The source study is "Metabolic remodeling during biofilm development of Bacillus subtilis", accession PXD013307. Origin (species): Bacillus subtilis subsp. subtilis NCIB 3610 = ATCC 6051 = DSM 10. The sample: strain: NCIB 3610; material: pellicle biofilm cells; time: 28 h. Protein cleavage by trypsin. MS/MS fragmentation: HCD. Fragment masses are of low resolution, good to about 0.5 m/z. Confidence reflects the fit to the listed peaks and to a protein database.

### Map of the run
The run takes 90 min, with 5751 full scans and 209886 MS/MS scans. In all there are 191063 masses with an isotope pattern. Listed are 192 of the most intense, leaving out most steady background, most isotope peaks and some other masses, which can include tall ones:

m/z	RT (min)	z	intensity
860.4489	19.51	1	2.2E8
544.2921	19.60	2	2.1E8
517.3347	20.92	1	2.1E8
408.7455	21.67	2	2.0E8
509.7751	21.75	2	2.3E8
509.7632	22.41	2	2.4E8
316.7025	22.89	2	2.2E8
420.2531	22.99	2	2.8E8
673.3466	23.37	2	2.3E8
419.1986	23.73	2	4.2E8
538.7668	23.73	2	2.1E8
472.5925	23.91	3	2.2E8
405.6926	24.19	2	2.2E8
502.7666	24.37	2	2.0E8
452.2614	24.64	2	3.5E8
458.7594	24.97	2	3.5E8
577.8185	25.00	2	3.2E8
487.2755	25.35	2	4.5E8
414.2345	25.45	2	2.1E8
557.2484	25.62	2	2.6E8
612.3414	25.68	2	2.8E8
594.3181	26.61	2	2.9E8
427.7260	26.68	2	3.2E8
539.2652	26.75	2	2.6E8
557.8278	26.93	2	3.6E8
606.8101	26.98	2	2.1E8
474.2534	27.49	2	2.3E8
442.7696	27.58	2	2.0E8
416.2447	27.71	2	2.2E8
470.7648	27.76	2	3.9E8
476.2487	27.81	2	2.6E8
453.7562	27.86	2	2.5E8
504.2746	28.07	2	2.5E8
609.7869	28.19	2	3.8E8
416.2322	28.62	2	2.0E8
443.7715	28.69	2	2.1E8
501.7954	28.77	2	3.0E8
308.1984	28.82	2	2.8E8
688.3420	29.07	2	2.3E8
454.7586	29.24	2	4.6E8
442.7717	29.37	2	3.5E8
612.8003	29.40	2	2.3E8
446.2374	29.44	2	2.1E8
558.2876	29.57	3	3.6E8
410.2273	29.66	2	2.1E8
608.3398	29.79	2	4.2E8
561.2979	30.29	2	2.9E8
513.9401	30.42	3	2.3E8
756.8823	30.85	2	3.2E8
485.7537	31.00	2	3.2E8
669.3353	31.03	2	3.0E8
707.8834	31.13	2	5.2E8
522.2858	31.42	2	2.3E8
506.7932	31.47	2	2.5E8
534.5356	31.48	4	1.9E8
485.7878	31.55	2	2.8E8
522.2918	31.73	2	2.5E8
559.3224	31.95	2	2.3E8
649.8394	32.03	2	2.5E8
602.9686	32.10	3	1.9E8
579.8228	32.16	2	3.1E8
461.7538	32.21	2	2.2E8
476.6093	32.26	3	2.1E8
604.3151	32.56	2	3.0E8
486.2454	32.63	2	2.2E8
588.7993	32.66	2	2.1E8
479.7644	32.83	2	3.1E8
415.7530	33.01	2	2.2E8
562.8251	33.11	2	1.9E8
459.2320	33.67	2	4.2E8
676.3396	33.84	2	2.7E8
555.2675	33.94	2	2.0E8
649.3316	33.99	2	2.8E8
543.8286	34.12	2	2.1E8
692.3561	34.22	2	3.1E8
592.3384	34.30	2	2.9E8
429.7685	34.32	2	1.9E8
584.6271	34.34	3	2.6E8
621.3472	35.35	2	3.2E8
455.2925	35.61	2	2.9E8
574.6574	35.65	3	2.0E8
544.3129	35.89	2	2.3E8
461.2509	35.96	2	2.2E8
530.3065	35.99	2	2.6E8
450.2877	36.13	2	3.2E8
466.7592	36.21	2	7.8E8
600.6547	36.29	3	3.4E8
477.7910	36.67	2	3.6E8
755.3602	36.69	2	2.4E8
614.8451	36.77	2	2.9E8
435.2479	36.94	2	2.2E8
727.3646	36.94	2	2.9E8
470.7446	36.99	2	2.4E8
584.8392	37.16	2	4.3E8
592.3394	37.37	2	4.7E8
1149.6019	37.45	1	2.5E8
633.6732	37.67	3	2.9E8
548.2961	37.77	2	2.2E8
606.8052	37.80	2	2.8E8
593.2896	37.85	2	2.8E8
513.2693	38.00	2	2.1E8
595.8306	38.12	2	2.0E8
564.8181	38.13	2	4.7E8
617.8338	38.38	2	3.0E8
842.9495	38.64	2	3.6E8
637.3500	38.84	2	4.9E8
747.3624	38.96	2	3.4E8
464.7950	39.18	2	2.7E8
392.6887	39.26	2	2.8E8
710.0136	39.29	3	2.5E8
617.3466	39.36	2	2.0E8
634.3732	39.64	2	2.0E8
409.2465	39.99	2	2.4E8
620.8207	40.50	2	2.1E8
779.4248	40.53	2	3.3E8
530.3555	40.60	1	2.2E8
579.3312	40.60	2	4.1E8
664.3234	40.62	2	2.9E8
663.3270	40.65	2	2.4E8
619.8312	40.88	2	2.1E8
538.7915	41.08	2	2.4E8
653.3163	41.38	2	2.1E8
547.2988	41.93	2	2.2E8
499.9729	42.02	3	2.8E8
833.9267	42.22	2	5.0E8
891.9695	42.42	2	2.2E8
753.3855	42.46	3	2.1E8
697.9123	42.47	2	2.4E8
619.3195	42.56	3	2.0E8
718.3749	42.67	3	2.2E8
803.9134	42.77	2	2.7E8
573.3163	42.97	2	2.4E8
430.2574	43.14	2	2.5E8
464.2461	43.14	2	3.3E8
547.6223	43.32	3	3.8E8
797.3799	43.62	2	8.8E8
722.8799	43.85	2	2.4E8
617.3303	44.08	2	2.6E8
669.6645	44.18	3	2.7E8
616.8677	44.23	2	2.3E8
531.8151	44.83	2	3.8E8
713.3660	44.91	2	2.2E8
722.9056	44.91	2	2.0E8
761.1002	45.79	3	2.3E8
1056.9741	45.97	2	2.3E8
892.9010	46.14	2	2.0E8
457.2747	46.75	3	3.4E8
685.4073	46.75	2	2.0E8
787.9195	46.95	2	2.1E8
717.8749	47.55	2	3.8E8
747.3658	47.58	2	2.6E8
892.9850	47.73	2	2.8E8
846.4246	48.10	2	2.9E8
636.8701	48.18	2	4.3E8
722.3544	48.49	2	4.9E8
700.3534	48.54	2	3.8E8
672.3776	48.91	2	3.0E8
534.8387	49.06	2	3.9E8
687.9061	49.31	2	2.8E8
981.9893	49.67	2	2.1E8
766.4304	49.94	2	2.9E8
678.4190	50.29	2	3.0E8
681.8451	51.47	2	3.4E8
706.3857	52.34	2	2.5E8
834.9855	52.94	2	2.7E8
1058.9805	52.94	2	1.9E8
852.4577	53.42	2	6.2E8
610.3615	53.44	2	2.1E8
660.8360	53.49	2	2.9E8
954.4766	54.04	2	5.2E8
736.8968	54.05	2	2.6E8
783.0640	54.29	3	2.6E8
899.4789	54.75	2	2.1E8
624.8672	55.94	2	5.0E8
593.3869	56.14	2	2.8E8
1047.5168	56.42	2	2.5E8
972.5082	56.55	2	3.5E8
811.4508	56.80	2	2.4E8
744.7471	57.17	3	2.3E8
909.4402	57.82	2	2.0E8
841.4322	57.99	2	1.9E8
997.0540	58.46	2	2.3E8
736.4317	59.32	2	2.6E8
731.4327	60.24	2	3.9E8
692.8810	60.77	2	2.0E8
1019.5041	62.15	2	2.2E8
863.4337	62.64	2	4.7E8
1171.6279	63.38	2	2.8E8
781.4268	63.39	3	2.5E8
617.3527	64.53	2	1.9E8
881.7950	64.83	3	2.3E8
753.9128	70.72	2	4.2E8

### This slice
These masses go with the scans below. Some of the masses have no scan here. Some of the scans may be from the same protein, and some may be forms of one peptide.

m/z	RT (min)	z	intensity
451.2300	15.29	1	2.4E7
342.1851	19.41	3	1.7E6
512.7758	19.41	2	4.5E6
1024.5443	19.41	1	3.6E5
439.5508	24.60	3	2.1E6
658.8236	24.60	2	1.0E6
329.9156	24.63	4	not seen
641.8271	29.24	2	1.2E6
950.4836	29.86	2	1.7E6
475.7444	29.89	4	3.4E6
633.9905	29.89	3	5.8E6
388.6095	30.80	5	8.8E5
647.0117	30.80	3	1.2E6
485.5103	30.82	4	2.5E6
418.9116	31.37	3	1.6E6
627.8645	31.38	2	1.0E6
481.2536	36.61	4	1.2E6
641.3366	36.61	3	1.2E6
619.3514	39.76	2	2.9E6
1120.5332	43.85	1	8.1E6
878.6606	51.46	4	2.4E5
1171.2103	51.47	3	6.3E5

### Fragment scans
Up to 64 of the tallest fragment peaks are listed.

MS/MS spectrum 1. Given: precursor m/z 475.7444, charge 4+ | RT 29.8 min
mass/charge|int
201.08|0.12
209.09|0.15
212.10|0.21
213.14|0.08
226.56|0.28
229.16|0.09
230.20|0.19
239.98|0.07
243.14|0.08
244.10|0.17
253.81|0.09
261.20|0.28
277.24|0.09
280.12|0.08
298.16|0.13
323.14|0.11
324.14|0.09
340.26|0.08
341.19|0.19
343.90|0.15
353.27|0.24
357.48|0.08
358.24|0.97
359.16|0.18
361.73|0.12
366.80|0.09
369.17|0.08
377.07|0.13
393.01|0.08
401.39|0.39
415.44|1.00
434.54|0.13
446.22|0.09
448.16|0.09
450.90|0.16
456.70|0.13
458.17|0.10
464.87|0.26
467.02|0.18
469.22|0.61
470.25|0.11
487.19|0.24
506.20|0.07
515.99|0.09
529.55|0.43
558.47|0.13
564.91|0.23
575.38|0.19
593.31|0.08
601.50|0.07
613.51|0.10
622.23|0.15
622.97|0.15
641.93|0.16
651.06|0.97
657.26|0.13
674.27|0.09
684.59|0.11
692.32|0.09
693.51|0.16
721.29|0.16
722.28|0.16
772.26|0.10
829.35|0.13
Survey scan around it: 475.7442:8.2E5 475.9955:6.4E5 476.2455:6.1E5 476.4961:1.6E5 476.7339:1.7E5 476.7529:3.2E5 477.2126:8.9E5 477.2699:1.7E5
Annotated peaks:
261.20	y2 +NK
358.24	y3 +P
487.19	y4 +E
657.26	y6 +GL
298.16	b3 +PSL
369.17	b4 +A
506.20	b5 +H
253.81	b5++
593.31	b6 +S
692.32	b7 +V
829.35	b8 +H
464.87	b9++ +V
529.55	b10++ +E
564.91	b11++ +A
622.23	b12++ +D
651.06	b13++ +G
243.14	y2-H2O
340.26	y3-H2O
469.22	y4-H2O
280.12	b3-H2O
341.19	y3-NH3 or a4
415.44	b8++ or b12+++
772.26	y7 or b15++
359.16	y3 13C
470.25	y4-H2O 13C
Ranking: {"PSLAHSVHVEADGLEPNK": "high"}

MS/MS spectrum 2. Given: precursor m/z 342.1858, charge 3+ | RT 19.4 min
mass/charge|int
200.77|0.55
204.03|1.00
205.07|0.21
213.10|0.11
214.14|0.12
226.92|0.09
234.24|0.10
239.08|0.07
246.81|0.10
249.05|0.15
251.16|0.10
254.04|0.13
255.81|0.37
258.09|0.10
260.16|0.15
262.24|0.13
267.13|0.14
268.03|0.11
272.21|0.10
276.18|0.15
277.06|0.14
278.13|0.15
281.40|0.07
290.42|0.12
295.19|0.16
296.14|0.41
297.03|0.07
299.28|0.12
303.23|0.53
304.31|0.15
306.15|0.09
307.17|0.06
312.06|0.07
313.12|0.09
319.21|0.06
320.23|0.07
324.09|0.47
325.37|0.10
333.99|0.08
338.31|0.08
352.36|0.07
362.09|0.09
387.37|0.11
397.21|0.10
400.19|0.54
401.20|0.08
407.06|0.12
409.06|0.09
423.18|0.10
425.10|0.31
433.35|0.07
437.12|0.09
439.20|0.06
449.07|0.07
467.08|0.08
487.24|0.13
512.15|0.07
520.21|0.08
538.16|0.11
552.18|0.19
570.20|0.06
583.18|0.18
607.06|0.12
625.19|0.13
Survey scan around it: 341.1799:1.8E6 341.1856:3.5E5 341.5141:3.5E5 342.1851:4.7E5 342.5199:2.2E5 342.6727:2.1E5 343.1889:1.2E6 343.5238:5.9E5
Annotated peaks:
204.03	y2 +GK
303.23	y3 +V
400.19	y4 +P
200.77	y4++
487.24	y5 +S
296.14	b3 +TGH
425.10	b4 +E
213.10	b4++
538.16	b5 +L
625.19	b6 +S
313.12	b6++
407.06	b4-H2O
401.20	y4 13C
Ranking: {"TGHELSPVGK": "high"}

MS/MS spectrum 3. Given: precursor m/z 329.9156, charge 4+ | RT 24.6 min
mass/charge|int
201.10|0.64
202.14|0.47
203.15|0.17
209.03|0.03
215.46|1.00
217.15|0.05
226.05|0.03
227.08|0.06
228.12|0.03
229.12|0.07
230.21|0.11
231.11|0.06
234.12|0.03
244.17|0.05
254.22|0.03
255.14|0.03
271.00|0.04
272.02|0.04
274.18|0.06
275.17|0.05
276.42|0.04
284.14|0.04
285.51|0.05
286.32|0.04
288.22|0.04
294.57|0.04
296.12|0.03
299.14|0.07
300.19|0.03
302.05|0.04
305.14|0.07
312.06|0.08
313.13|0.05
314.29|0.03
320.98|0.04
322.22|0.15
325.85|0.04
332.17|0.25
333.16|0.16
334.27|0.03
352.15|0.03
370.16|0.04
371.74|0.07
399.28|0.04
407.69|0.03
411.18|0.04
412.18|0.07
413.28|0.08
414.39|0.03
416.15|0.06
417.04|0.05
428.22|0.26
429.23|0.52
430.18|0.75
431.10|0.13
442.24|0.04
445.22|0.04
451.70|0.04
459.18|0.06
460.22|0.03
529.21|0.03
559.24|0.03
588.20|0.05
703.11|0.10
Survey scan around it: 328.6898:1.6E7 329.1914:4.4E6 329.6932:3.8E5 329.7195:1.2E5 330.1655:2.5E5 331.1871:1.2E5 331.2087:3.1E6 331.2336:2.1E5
Annotated peaks:
322.22	y2 +FR
459.18	y3 +H
230.21	y3++
588.20	y4 +E
703.11	y5 +D
430.18	b7++
Ranking: {"WEVAKDEHFR": "high"}

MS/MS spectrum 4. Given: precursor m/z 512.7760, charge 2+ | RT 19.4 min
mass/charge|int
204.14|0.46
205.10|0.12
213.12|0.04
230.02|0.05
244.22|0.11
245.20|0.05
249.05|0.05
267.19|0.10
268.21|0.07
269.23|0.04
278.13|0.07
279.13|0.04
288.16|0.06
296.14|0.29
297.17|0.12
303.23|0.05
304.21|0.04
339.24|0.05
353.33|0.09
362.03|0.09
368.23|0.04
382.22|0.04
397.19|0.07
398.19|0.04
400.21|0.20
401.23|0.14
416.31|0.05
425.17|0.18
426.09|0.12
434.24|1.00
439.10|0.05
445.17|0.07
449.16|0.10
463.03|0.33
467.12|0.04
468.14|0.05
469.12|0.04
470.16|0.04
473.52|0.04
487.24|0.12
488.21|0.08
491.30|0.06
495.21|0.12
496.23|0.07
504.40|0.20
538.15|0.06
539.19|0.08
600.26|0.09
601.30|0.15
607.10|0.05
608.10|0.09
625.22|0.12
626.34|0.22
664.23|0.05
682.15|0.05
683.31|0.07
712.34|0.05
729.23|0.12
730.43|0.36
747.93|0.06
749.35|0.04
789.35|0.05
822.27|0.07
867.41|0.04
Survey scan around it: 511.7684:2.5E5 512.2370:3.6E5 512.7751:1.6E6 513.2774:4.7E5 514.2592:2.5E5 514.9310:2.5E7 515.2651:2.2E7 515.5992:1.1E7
The same neutral mass as scan 2, at another charge and at about the same time. The peaks in common include that scan's b3, b4, b5, b6, y2, y3, y4 and y5.
Annotated peaks:
204.14	y2 +GK
303.23	y3 +V
400.21	y4 +P
487.24	y5 +S
244.22	y5++
600.26	y6 +L
729.23	y7 +E
434.24	y8++ +H
296.14	b3 +TGH
425.17	b4 +E
538.15	b5 +L
625.22	b6 +S
382.22	y4-H2O
712.34	y7-NH3
278.13	b3-H2O
397.19	a4
Ranking: {"TGHELSPVGK": "high"}

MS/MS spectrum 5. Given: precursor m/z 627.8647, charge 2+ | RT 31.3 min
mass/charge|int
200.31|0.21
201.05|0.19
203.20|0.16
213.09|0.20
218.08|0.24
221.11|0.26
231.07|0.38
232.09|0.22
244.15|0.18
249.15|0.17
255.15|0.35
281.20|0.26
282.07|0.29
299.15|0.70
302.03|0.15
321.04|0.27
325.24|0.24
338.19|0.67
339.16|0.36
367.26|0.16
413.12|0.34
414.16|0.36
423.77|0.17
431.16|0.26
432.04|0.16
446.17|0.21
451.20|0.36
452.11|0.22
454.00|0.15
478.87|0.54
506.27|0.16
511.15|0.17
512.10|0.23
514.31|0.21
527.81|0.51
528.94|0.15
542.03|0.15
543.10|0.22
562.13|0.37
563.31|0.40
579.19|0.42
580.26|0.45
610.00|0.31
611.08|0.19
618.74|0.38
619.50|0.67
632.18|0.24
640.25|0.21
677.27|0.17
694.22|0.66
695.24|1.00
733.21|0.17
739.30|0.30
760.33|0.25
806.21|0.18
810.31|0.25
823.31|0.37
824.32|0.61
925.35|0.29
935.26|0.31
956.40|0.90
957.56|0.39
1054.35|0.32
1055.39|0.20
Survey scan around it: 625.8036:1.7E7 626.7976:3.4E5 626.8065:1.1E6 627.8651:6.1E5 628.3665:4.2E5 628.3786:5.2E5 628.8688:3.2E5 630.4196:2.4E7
Annotated peaks:
218.08	y2 +AK
446.17	y4 +EV
632.18	y5 +W
760.33	y6 +K
956.40	y8 +PV
478.87	y8++
299.15	b3 +QAV
201.05	y2-NH3
281.20	b3-H2O
282.07	b3-NH3
200.31	b2 or y2-H2O
618.74	parent-H2O++
957.56	y8 13C
Ranking: {"QAVPVKWEVAK": "high"}

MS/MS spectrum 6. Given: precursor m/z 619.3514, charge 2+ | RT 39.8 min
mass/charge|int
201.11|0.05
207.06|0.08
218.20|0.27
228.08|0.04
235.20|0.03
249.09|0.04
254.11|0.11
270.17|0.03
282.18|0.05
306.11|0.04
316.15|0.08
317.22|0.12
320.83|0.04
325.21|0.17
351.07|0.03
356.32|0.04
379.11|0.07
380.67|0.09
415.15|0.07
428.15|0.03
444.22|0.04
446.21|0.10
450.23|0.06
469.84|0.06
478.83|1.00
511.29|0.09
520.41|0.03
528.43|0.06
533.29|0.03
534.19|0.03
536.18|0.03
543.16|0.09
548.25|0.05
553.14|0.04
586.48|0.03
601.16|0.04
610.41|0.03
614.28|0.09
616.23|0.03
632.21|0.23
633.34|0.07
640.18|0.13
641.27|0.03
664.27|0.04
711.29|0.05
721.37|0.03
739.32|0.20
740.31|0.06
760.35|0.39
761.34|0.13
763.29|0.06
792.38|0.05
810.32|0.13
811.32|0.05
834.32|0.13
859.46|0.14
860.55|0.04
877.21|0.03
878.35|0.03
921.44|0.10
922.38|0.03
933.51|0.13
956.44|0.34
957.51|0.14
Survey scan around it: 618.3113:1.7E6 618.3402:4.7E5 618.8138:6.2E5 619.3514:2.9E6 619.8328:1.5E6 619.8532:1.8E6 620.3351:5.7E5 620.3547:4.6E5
Against scan 5, this peptide measures about 17.03 Da lighter. Recurring here: that scan's y2, y4, y5, y6, y8 and y8++. Moved by the same mass: scan 5's b3 to 282.18.
Annotated peaks:
218.20	y2 +AK
317.22	y3 +V
446.21	y4 +E
632.21	y5 +W
760.35	y6 +K
380.67	y6++
859.46	y7 +V
956.44	y8 +P
478.83	y8++
282.18	b3 +[-17.0265]-QAV
379.11	b4 +P
792.38	b7 +VKW
921.44	b8 +E
201.11	y2-NH3
428.15	y4-H2O
614.28	y5-H2O
254.11	a3
351.07	a4
450.23	a5
633.34	y5 13C
761.34	y6 13C
860.55	y7 13C
922.38	b8 13C
957.51	y8 13C
Ranking: {"[-17.0265]-QAVPVKWEVAK": "high"}

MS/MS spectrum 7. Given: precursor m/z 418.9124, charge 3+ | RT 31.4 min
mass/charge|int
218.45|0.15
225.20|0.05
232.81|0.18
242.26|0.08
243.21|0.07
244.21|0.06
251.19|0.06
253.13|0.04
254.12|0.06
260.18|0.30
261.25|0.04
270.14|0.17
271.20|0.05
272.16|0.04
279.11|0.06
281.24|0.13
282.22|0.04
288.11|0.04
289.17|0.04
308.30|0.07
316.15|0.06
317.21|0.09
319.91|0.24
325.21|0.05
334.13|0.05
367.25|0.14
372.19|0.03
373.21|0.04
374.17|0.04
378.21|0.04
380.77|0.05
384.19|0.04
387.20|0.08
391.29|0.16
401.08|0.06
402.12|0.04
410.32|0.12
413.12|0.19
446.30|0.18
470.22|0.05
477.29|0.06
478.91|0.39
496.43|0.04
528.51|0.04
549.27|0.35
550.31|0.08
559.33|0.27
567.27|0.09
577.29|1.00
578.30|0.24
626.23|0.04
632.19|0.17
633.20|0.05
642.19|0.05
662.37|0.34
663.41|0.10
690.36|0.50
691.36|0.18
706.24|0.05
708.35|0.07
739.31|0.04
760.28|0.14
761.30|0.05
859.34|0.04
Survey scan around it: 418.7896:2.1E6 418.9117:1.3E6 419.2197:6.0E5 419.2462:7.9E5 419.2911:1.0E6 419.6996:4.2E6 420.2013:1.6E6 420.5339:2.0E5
The same neutral mass as scan 5, in a different charge state and at about the same time. Recurring here: scan 5's y4, y5, y6 and y8++.
Annotated peaks:
317.21	y3 +VAK
446.30	y4 +E
632.19	y5 +W
760.28	y6 +K
380.77	y6++
478.91	y8++ +PV
319.91	y8+++
528.51	y9++ +V
378.21	b4-H2O
281.24	b3-H2O or y7-H2O+++
413.12	parent-H2O+++
633.20	y5 13C
761.30	y6 13C
Ranking: {"QAVPVKWEVAK": "high"}

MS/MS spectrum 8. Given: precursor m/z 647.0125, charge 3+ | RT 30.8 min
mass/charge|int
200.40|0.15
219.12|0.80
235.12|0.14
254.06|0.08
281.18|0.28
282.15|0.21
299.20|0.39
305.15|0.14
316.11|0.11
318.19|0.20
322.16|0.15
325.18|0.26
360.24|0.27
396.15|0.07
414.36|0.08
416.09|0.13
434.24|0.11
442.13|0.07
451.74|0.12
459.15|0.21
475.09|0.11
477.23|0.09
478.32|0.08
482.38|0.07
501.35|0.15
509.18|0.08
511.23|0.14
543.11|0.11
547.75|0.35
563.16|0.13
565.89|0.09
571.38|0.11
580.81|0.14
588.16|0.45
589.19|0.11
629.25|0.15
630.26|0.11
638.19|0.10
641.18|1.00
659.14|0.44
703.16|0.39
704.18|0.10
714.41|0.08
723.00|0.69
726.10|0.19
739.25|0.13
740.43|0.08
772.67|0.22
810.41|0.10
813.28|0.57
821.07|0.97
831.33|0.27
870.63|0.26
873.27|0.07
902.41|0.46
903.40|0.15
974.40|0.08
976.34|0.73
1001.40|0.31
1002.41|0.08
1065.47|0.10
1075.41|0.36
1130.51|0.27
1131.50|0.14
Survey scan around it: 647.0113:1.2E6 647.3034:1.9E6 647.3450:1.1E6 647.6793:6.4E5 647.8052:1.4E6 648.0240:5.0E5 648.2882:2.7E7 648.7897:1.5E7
Against scan 3, this peptide measures about 622.38 Da heavier. Recurring here: scan 3's y2, y3, y4 and y5.
Annotated peaks:
322.16	y2 +FR
459.15	y3 +H
588.16	y4 +E
703.16	y5 +D
831.33	y6 +K
416.09	y6++
902.41	y7 +A
451.74	y7++
1001.40	y8 +V
501.35	y8++
1130.51	y9 +E
565.89	y9++
659.14	y10++ +W
723.00	y11++ +K
482.38	y11+++
772.67	y12++ +V
821.07	y13++ +P
547.75	y13+++
870.63	y14++ +V
580.81	y14+++
299.20	b3 +QAV
396.15	b4 +P
442.13	y3-NH3
813.28	y6-H2O
281.18	b3-H2O
477.23	b5-H2O
641.18	parent-H2O+++
589.19	y4 13C
704.18	y5 13C
903.40	y7 13C
1002.41	y8 13C
1131.50	y9 13C
Ranking: {"QAVPVKWEVAKDEHFR": "high"}

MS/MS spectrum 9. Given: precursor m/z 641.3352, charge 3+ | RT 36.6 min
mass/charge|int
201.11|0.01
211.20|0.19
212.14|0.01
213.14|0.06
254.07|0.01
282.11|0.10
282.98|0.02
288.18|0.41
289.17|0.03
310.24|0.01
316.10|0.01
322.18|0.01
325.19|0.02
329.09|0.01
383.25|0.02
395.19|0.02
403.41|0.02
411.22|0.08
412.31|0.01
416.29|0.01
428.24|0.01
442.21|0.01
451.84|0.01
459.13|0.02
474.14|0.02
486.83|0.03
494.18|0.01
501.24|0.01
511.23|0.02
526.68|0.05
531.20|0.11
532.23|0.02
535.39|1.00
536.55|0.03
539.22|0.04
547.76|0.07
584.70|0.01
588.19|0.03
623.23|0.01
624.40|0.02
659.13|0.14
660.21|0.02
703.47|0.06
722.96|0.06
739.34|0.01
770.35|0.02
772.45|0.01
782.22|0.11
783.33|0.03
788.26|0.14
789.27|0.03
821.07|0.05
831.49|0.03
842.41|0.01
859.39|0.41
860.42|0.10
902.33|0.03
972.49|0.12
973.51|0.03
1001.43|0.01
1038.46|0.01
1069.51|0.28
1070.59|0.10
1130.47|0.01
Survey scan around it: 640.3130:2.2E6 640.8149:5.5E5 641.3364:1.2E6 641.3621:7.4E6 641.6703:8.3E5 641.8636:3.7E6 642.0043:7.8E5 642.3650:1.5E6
Compared with scan 8, the neutral mass is about 17.03 Da lighter. Shared peaks include that scan's y5, y6, y7, y11++, y13++ and y13+++. Shifted by that mass: scan 8's b3 to 282.11.
Annotated peaks:
703.47	y5
831.49	y6 +K
902.33	y7 +A
722.96	y11++
821.07	y13++ +PV
547.76	y13+++
282.11	b3 +[-17.0265]-QAV
659.13	y10++ or b12-H2O++
Ranking: {"[-17.0265]-QAVPVKWEVAKDEHFR": "fairly high"}

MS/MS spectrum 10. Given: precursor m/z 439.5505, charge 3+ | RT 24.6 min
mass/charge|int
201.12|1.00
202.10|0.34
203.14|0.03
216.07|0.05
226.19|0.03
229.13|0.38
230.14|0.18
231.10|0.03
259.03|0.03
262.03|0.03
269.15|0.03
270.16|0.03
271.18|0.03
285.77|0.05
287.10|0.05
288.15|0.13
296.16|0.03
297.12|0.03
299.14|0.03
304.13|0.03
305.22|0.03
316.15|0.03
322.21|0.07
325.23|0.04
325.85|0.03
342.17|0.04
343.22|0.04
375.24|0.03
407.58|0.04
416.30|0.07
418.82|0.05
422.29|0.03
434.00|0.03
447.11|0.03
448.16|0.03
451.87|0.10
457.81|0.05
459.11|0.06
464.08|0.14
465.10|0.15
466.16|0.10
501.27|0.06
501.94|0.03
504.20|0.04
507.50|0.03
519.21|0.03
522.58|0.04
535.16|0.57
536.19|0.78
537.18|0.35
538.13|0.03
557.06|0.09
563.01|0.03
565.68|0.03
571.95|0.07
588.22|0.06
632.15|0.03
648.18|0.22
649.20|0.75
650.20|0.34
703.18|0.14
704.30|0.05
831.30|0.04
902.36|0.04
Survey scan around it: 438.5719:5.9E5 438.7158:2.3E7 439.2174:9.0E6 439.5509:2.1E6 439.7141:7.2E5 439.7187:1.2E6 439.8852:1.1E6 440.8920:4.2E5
Same neutral mass as scan 3, in a different charge state and at about the same time. Shared peaks include scan 3's y2, y3, y4 and y5.
Annotated peaks:
322.21	y2 +FR
459.11	y3 +H
588.22	y4 +E
703.18	y5 +D
831.30	y6 +K
416.30	y6++
902.36	y7 +A
451.87	y7++
501.27	y8++ +V
565.68	y9++ +E
316.15	b2 +WE
288.15	a2
557.06	y9-H2O++ or y9-NH3++
704.30	y5 13C
Ranking: {"WEVAKDEHFR": "fairly high"}

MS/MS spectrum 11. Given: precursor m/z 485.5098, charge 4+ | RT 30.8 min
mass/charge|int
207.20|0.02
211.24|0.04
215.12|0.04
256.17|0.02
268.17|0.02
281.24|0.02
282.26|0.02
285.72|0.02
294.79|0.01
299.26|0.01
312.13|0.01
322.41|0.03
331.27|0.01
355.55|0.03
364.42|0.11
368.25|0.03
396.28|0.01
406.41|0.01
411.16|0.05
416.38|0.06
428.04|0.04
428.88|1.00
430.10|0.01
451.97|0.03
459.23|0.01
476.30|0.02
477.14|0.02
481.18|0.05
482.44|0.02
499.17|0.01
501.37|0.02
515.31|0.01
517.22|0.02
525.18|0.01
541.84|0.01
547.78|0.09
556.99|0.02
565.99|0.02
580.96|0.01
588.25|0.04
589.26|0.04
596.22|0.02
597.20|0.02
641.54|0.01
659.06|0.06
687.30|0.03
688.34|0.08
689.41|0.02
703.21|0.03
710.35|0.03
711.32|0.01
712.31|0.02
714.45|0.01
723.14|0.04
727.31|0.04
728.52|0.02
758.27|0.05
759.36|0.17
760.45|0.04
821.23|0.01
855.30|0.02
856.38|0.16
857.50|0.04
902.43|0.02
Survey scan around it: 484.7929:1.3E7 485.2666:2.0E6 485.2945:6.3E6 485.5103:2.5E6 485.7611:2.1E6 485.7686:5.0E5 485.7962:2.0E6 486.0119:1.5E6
Same neutral mass as scan 8, in a different charge state and at about the same time. The peaks in common include that scan's y4, y5, y6++, y8++, y9++, y10++, y11++ and y13+++.
Annotated peaks:
588.25	y4
703.21	y5 +D
416.38	y6++ +K
501.37	y8++ +VA
565.99	y9++ +E
659.06	y10++ +W
723.14	y11++ +K
547.78	y13+++ +PV
281.24	b3-H2O
Ranking: {"QAVPVKWEVAKDEHFR": "high"}

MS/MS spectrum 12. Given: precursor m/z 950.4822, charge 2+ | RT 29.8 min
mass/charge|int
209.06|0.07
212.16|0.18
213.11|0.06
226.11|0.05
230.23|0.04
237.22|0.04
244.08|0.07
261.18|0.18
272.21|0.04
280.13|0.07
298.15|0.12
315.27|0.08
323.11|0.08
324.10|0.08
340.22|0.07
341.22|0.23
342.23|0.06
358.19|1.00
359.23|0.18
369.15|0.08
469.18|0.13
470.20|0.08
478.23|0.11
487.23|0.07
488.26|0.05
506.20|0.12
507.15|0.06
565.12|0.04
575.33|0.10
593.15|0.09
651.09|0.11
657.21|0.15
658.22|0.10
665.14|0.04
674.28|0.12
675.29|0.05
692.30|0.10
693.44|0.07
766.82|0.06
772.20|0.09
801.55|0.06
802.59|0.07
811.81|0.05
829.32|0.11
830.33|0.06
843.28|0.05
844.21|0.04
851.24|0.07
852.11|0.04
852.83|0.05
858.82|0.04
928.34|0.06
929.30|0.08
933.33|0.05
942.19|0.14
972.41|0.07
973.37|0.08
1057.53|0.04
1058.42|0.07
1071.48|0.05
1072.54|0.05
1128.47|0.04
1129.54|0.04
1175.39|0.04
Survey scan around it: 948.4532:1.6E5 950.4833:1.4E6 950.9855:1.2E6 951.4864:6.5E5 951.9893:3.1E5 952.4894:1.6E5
Same neutral mass as scan 1, in a different charge state and at about the same time. Recurring here: that scan's b5, b6, b7, b8, y2, y3, y4 and y6.
Annotated peaks:
261.18	y2 +NK
358.19	y3 +P
487.23	y4 +E
657.21	y6 +GL
772.20	y7 +D
843.28	y8 +A
972.41	y9 +E
1071.48	y10 +V
298.15	b3 +PSL
369.15	b4 +A
506.20	b5 +H
593.15	b6 +S
692.30	b7 +V
829.32	b8 +H
928.34	b9 +V
1057.53	b10 +E
1128.47	b11 +A
244.08	y2-NH3
340.22	y3-H2O
469.18	y4-H2O
280.13	b3-H2O
575.33	b6-H2O
674.28	b7-H2O
478.23	a5
341.22	a4 or y3-NH3
942.19	parent-NH3++
359.23	y3 13C
830.33	b8 13C
Ranking: {"PSLAHSVHVEADGLEPNK": "high"}

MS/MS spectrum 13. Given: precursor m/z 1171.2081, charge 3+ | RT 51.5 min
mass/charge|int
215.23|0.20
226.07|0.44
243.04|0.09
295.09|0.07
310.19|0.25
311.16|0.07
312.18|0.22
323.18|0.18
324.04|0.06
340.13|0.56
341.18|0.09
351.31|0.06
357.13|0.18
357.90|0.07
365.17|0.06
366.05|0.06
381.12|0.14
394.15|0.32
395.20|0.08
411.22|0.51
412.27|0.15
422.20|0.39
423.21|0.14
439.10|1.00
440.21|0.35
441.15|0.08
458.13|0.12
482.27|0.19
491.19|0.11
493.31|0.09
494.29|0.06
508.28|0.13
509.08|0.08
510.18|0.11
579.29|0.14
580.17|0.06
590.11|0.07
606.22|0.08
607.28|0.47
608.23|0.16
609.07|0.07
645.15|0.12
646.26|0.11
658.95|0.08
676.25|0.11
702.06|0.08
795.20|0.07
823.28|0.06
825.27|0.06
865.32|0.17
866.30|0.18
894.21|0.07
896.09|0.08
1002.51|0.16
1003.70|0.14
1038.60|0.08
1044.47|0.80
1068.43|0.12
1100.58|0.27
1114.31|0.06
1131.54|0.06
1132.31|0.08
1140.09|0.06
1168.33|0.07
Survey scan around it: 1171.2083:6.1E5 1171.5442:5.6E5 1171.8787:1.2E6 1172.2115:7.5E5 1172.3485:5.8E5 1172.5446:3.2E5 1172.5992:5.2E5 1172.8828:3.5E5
Annotated peaks:
310.19	y2 +YK
381.12	y3 +A
482.27	y4 +T
645.15	y5 +Y
323.18	y5++
865.32	y7 +GY
1002.51	y8 +H
1131.54	y9 +E
1168.33	y19++
215.23	b2 +TL
312.18	b3 +P
411.22	b9++
365.17	b4-H2O
1100.58	b21-H2O++
Ranking: {"TLPAPGANVPQMTFAFASC[+57.0215]QQYEHGYYTAYK": "fairly high"}

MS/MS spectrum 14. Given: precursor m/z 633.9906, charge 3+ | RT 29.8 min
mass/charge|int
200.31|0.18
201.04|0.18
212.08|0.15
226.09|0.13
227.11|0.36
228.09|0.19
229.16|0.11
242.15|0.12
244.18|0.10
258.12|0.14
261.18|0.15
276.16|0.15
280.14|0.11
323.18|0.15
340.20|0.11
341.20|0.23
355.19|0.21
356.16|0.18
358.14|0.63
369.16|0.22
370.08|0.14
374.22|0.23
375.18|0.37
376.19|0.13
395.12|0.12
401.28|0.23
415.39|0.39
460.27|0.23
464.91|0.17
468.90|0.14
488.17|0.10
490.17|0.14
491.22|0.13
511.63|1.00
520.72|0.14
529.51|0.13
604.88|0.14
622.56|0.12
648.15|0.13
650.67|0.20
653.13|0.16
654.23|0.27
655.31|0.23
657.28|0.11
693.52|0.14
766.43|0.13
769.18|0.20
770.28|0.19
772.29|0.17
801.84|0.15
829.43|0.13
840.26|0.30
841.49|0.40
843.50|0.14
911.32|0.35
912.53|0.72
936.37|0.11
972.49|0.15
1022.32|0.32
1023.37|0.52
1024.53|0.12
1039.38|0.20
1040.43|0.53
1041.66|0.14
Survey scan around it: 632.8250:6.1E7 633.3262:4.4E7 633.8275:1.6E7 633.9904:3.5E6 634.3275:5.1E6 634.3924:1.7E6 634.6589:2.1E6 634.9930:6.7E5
Same neutral mass as scan 12, in a different charge state and at about the same time. The peaks in common include that scan's b4, b8, y2, y3, y6, y7, y8 and y9.
Annotated peaks:
261.18	y2 +NK
358.14	y3 +P
657.28	y6 +GLE
772.29	y7 +D
843.50	y8 +A
972.49	y9 +E
604.88	y11++ +HV
654.23	y12++ +V
766.43	y14++ +HS
511.63	y14+++
801.84	y15++ +A
369.16	b4
829.43	b8
464.91	b9++ +V
529.51	b10++ +E
622.56	b12++ +AD
340.20	y3-H2O
280.14	b3-H2O
488.17	b5-H2O
244.18	y2-NH3 or y4++
341.20	y3-NH3 or a4
415.39	b8++ or b12+++
Ranking: {"PSLAHSVHVEADGLEPNK": "high"}

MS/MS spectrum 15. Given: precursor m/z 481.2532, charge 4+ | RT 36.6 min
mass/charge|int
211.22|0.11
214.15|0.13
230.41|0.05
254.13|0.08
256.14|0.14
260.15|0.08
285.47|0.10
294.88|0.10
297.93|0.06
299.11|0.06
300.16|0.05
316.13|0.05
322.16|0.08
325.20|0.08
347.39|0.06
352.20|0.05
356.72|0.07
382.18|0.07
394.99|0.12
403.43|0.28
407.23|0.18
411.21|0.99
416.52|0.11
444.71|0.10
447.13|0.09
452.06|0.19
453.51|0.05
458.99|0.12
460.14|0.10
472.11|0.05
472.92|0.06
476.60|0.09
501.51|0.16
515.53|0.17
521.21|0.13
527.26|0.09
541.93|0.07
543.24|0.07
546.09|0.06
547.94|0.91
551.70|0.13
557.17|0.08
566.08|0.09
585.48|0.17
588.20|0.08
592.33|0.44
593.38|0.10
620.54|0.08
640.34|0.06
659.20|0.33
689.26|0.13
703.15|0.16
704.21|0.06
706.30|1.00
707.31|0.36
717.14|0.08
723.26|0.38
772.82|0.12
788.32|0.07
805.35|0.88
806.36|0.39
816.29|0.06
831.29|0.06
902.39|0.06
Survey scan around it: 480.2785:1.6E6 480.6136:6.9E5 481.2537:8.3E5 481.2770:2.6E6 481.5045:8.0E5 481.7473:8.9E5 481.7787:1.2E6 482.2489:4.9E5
The same neutral mass as scan 9, in a different charge state and at about the same time. Recurring here: that scan's y5, y6, y7, y11++ and y13+++.
Annotated peaks:
322.16	y2 +FR
588.20	y4 +EH
703.15	y5 +D
352.20	y5++
831.29	y6 +K
902.39	y7 +A
501.51	y8++ +V
566.08	y9++ +E
659.20	y10++ +W
723.26	y11++ +K
772.82	y12++ +V
515.53	y12+++
547.94	y13+++ +P
254.13	a3
294.88	y4++ or b6-H2O++
704.21	y5 13C
Ranking: {"[-17.0265]-QAVPVKWEVAKDEHFR": "high"}

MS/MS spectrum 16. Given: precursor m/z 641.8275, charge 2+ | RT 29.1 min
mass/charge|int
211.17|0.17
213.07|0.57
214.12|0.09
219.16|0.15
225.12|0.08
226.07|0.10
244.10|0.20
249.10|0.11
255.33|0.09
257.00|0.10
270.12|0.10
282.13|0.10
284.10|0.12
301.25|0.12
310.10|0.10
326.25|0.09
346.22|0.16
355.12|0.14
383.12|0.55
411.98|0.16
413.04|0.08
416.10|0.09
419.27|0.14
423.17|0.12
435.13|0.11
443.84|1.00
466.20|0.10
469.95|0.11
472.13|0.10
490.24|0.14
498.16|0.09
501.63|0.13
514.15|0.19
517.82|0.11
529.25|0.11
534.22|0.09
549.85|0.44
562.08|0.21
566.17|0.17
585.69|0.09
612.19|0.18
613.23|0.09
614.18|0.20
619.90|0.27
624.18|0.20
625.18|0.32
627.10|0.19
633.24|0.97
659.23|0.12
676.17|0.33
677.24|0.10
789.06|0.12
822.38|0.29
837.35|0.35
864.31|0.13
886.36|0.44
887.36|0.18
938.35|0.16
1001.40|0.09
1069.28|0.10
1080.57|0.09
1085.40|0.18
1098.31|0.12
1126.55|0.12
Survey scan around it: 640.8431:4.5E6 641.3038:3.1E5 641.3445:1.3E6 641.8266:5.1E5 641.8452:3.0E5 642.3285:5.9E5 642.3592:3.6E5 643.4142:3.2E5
Annotated peaks:
244.10	y2 +PK
562.08	y6
676.17	y7 +N
886.36	y9 +PL
443.84	y9++
1001.40	y10 +D
1098.31	y11 +P
549.85	y11++
282.13	b3 +LAP
226.07	y2-H2O
659.23	y7-NH3
466.20	a5
677.24	y7 13C
887.36	y9 13C
Ranking: {"LAPDPLNGGGM[+15.9949]PK": "fairly high"}

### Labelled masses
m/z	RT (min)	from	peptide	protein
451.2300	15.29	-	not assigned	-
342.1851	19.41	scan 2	TGHELSPVGK	phoD
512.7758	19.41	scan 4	TGHELSPVGK	phoD
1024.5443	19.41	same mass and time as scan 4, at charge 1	TGHELSPVGK	phoD
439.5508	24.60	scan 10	WEVAKDEHFR	phoD
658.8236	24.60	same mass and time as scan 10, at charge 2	WEVAKDEHFR	phoD
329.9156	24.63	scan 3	WEVAKDEHFR	phoD
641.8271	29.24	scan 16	LAPDPLNGGGM[+15.9949]PK	phoD
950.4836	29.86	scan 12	PSLAHSVHVEADGLEPNK	phoD
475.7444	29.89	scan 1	PSLAHSVHVEADGLEPNK	phoD
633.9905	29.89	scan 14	PSLAHSVHVEADGLEPNK	phoD
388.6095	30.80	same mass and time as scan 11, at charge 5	QAVPVKWEVAKDEHFR	phoD
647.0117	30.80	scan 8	QAVPVKWEVAKDEHFR	phoD
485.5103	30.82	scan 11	QAVPVKWEVAKDEHFR	phoD
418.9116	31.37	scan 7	QAVPVKWEVAK	phoD
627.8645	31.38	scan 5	QAVPVKWEVAK	phoD
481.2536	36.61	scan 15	[-17.0265]-QAVPVKWEVAKDEHFR	phoD
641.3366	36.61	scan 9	[-17.0265]-QAVPVKWEVAKDEHFR	phoD
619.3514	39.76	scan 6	[-17.0265]-QAVPVKWEVAK	phoD
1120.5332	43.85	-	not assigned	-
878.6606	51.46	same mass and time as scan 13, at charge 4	TLPAPGANVPQMTFAFASC[+57.0215]QQYEHGYYTAYK	phoD
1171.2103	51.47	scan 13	TLPAPGANVPQMTFAFASC[+57.0215]QQYEHGYYTAYK	phoD

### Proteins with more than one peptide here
- Scans 1, 2, 3, 4, 5, 6, 7, 8, 9, 10, 11, 12, 13, 14, 15 and 16: 7 peptides of Alkaline phosphatase D (phoD, P42251). These scans cover residues 85-113, 125-142, 150-159 and 162-192 of its 583 residues.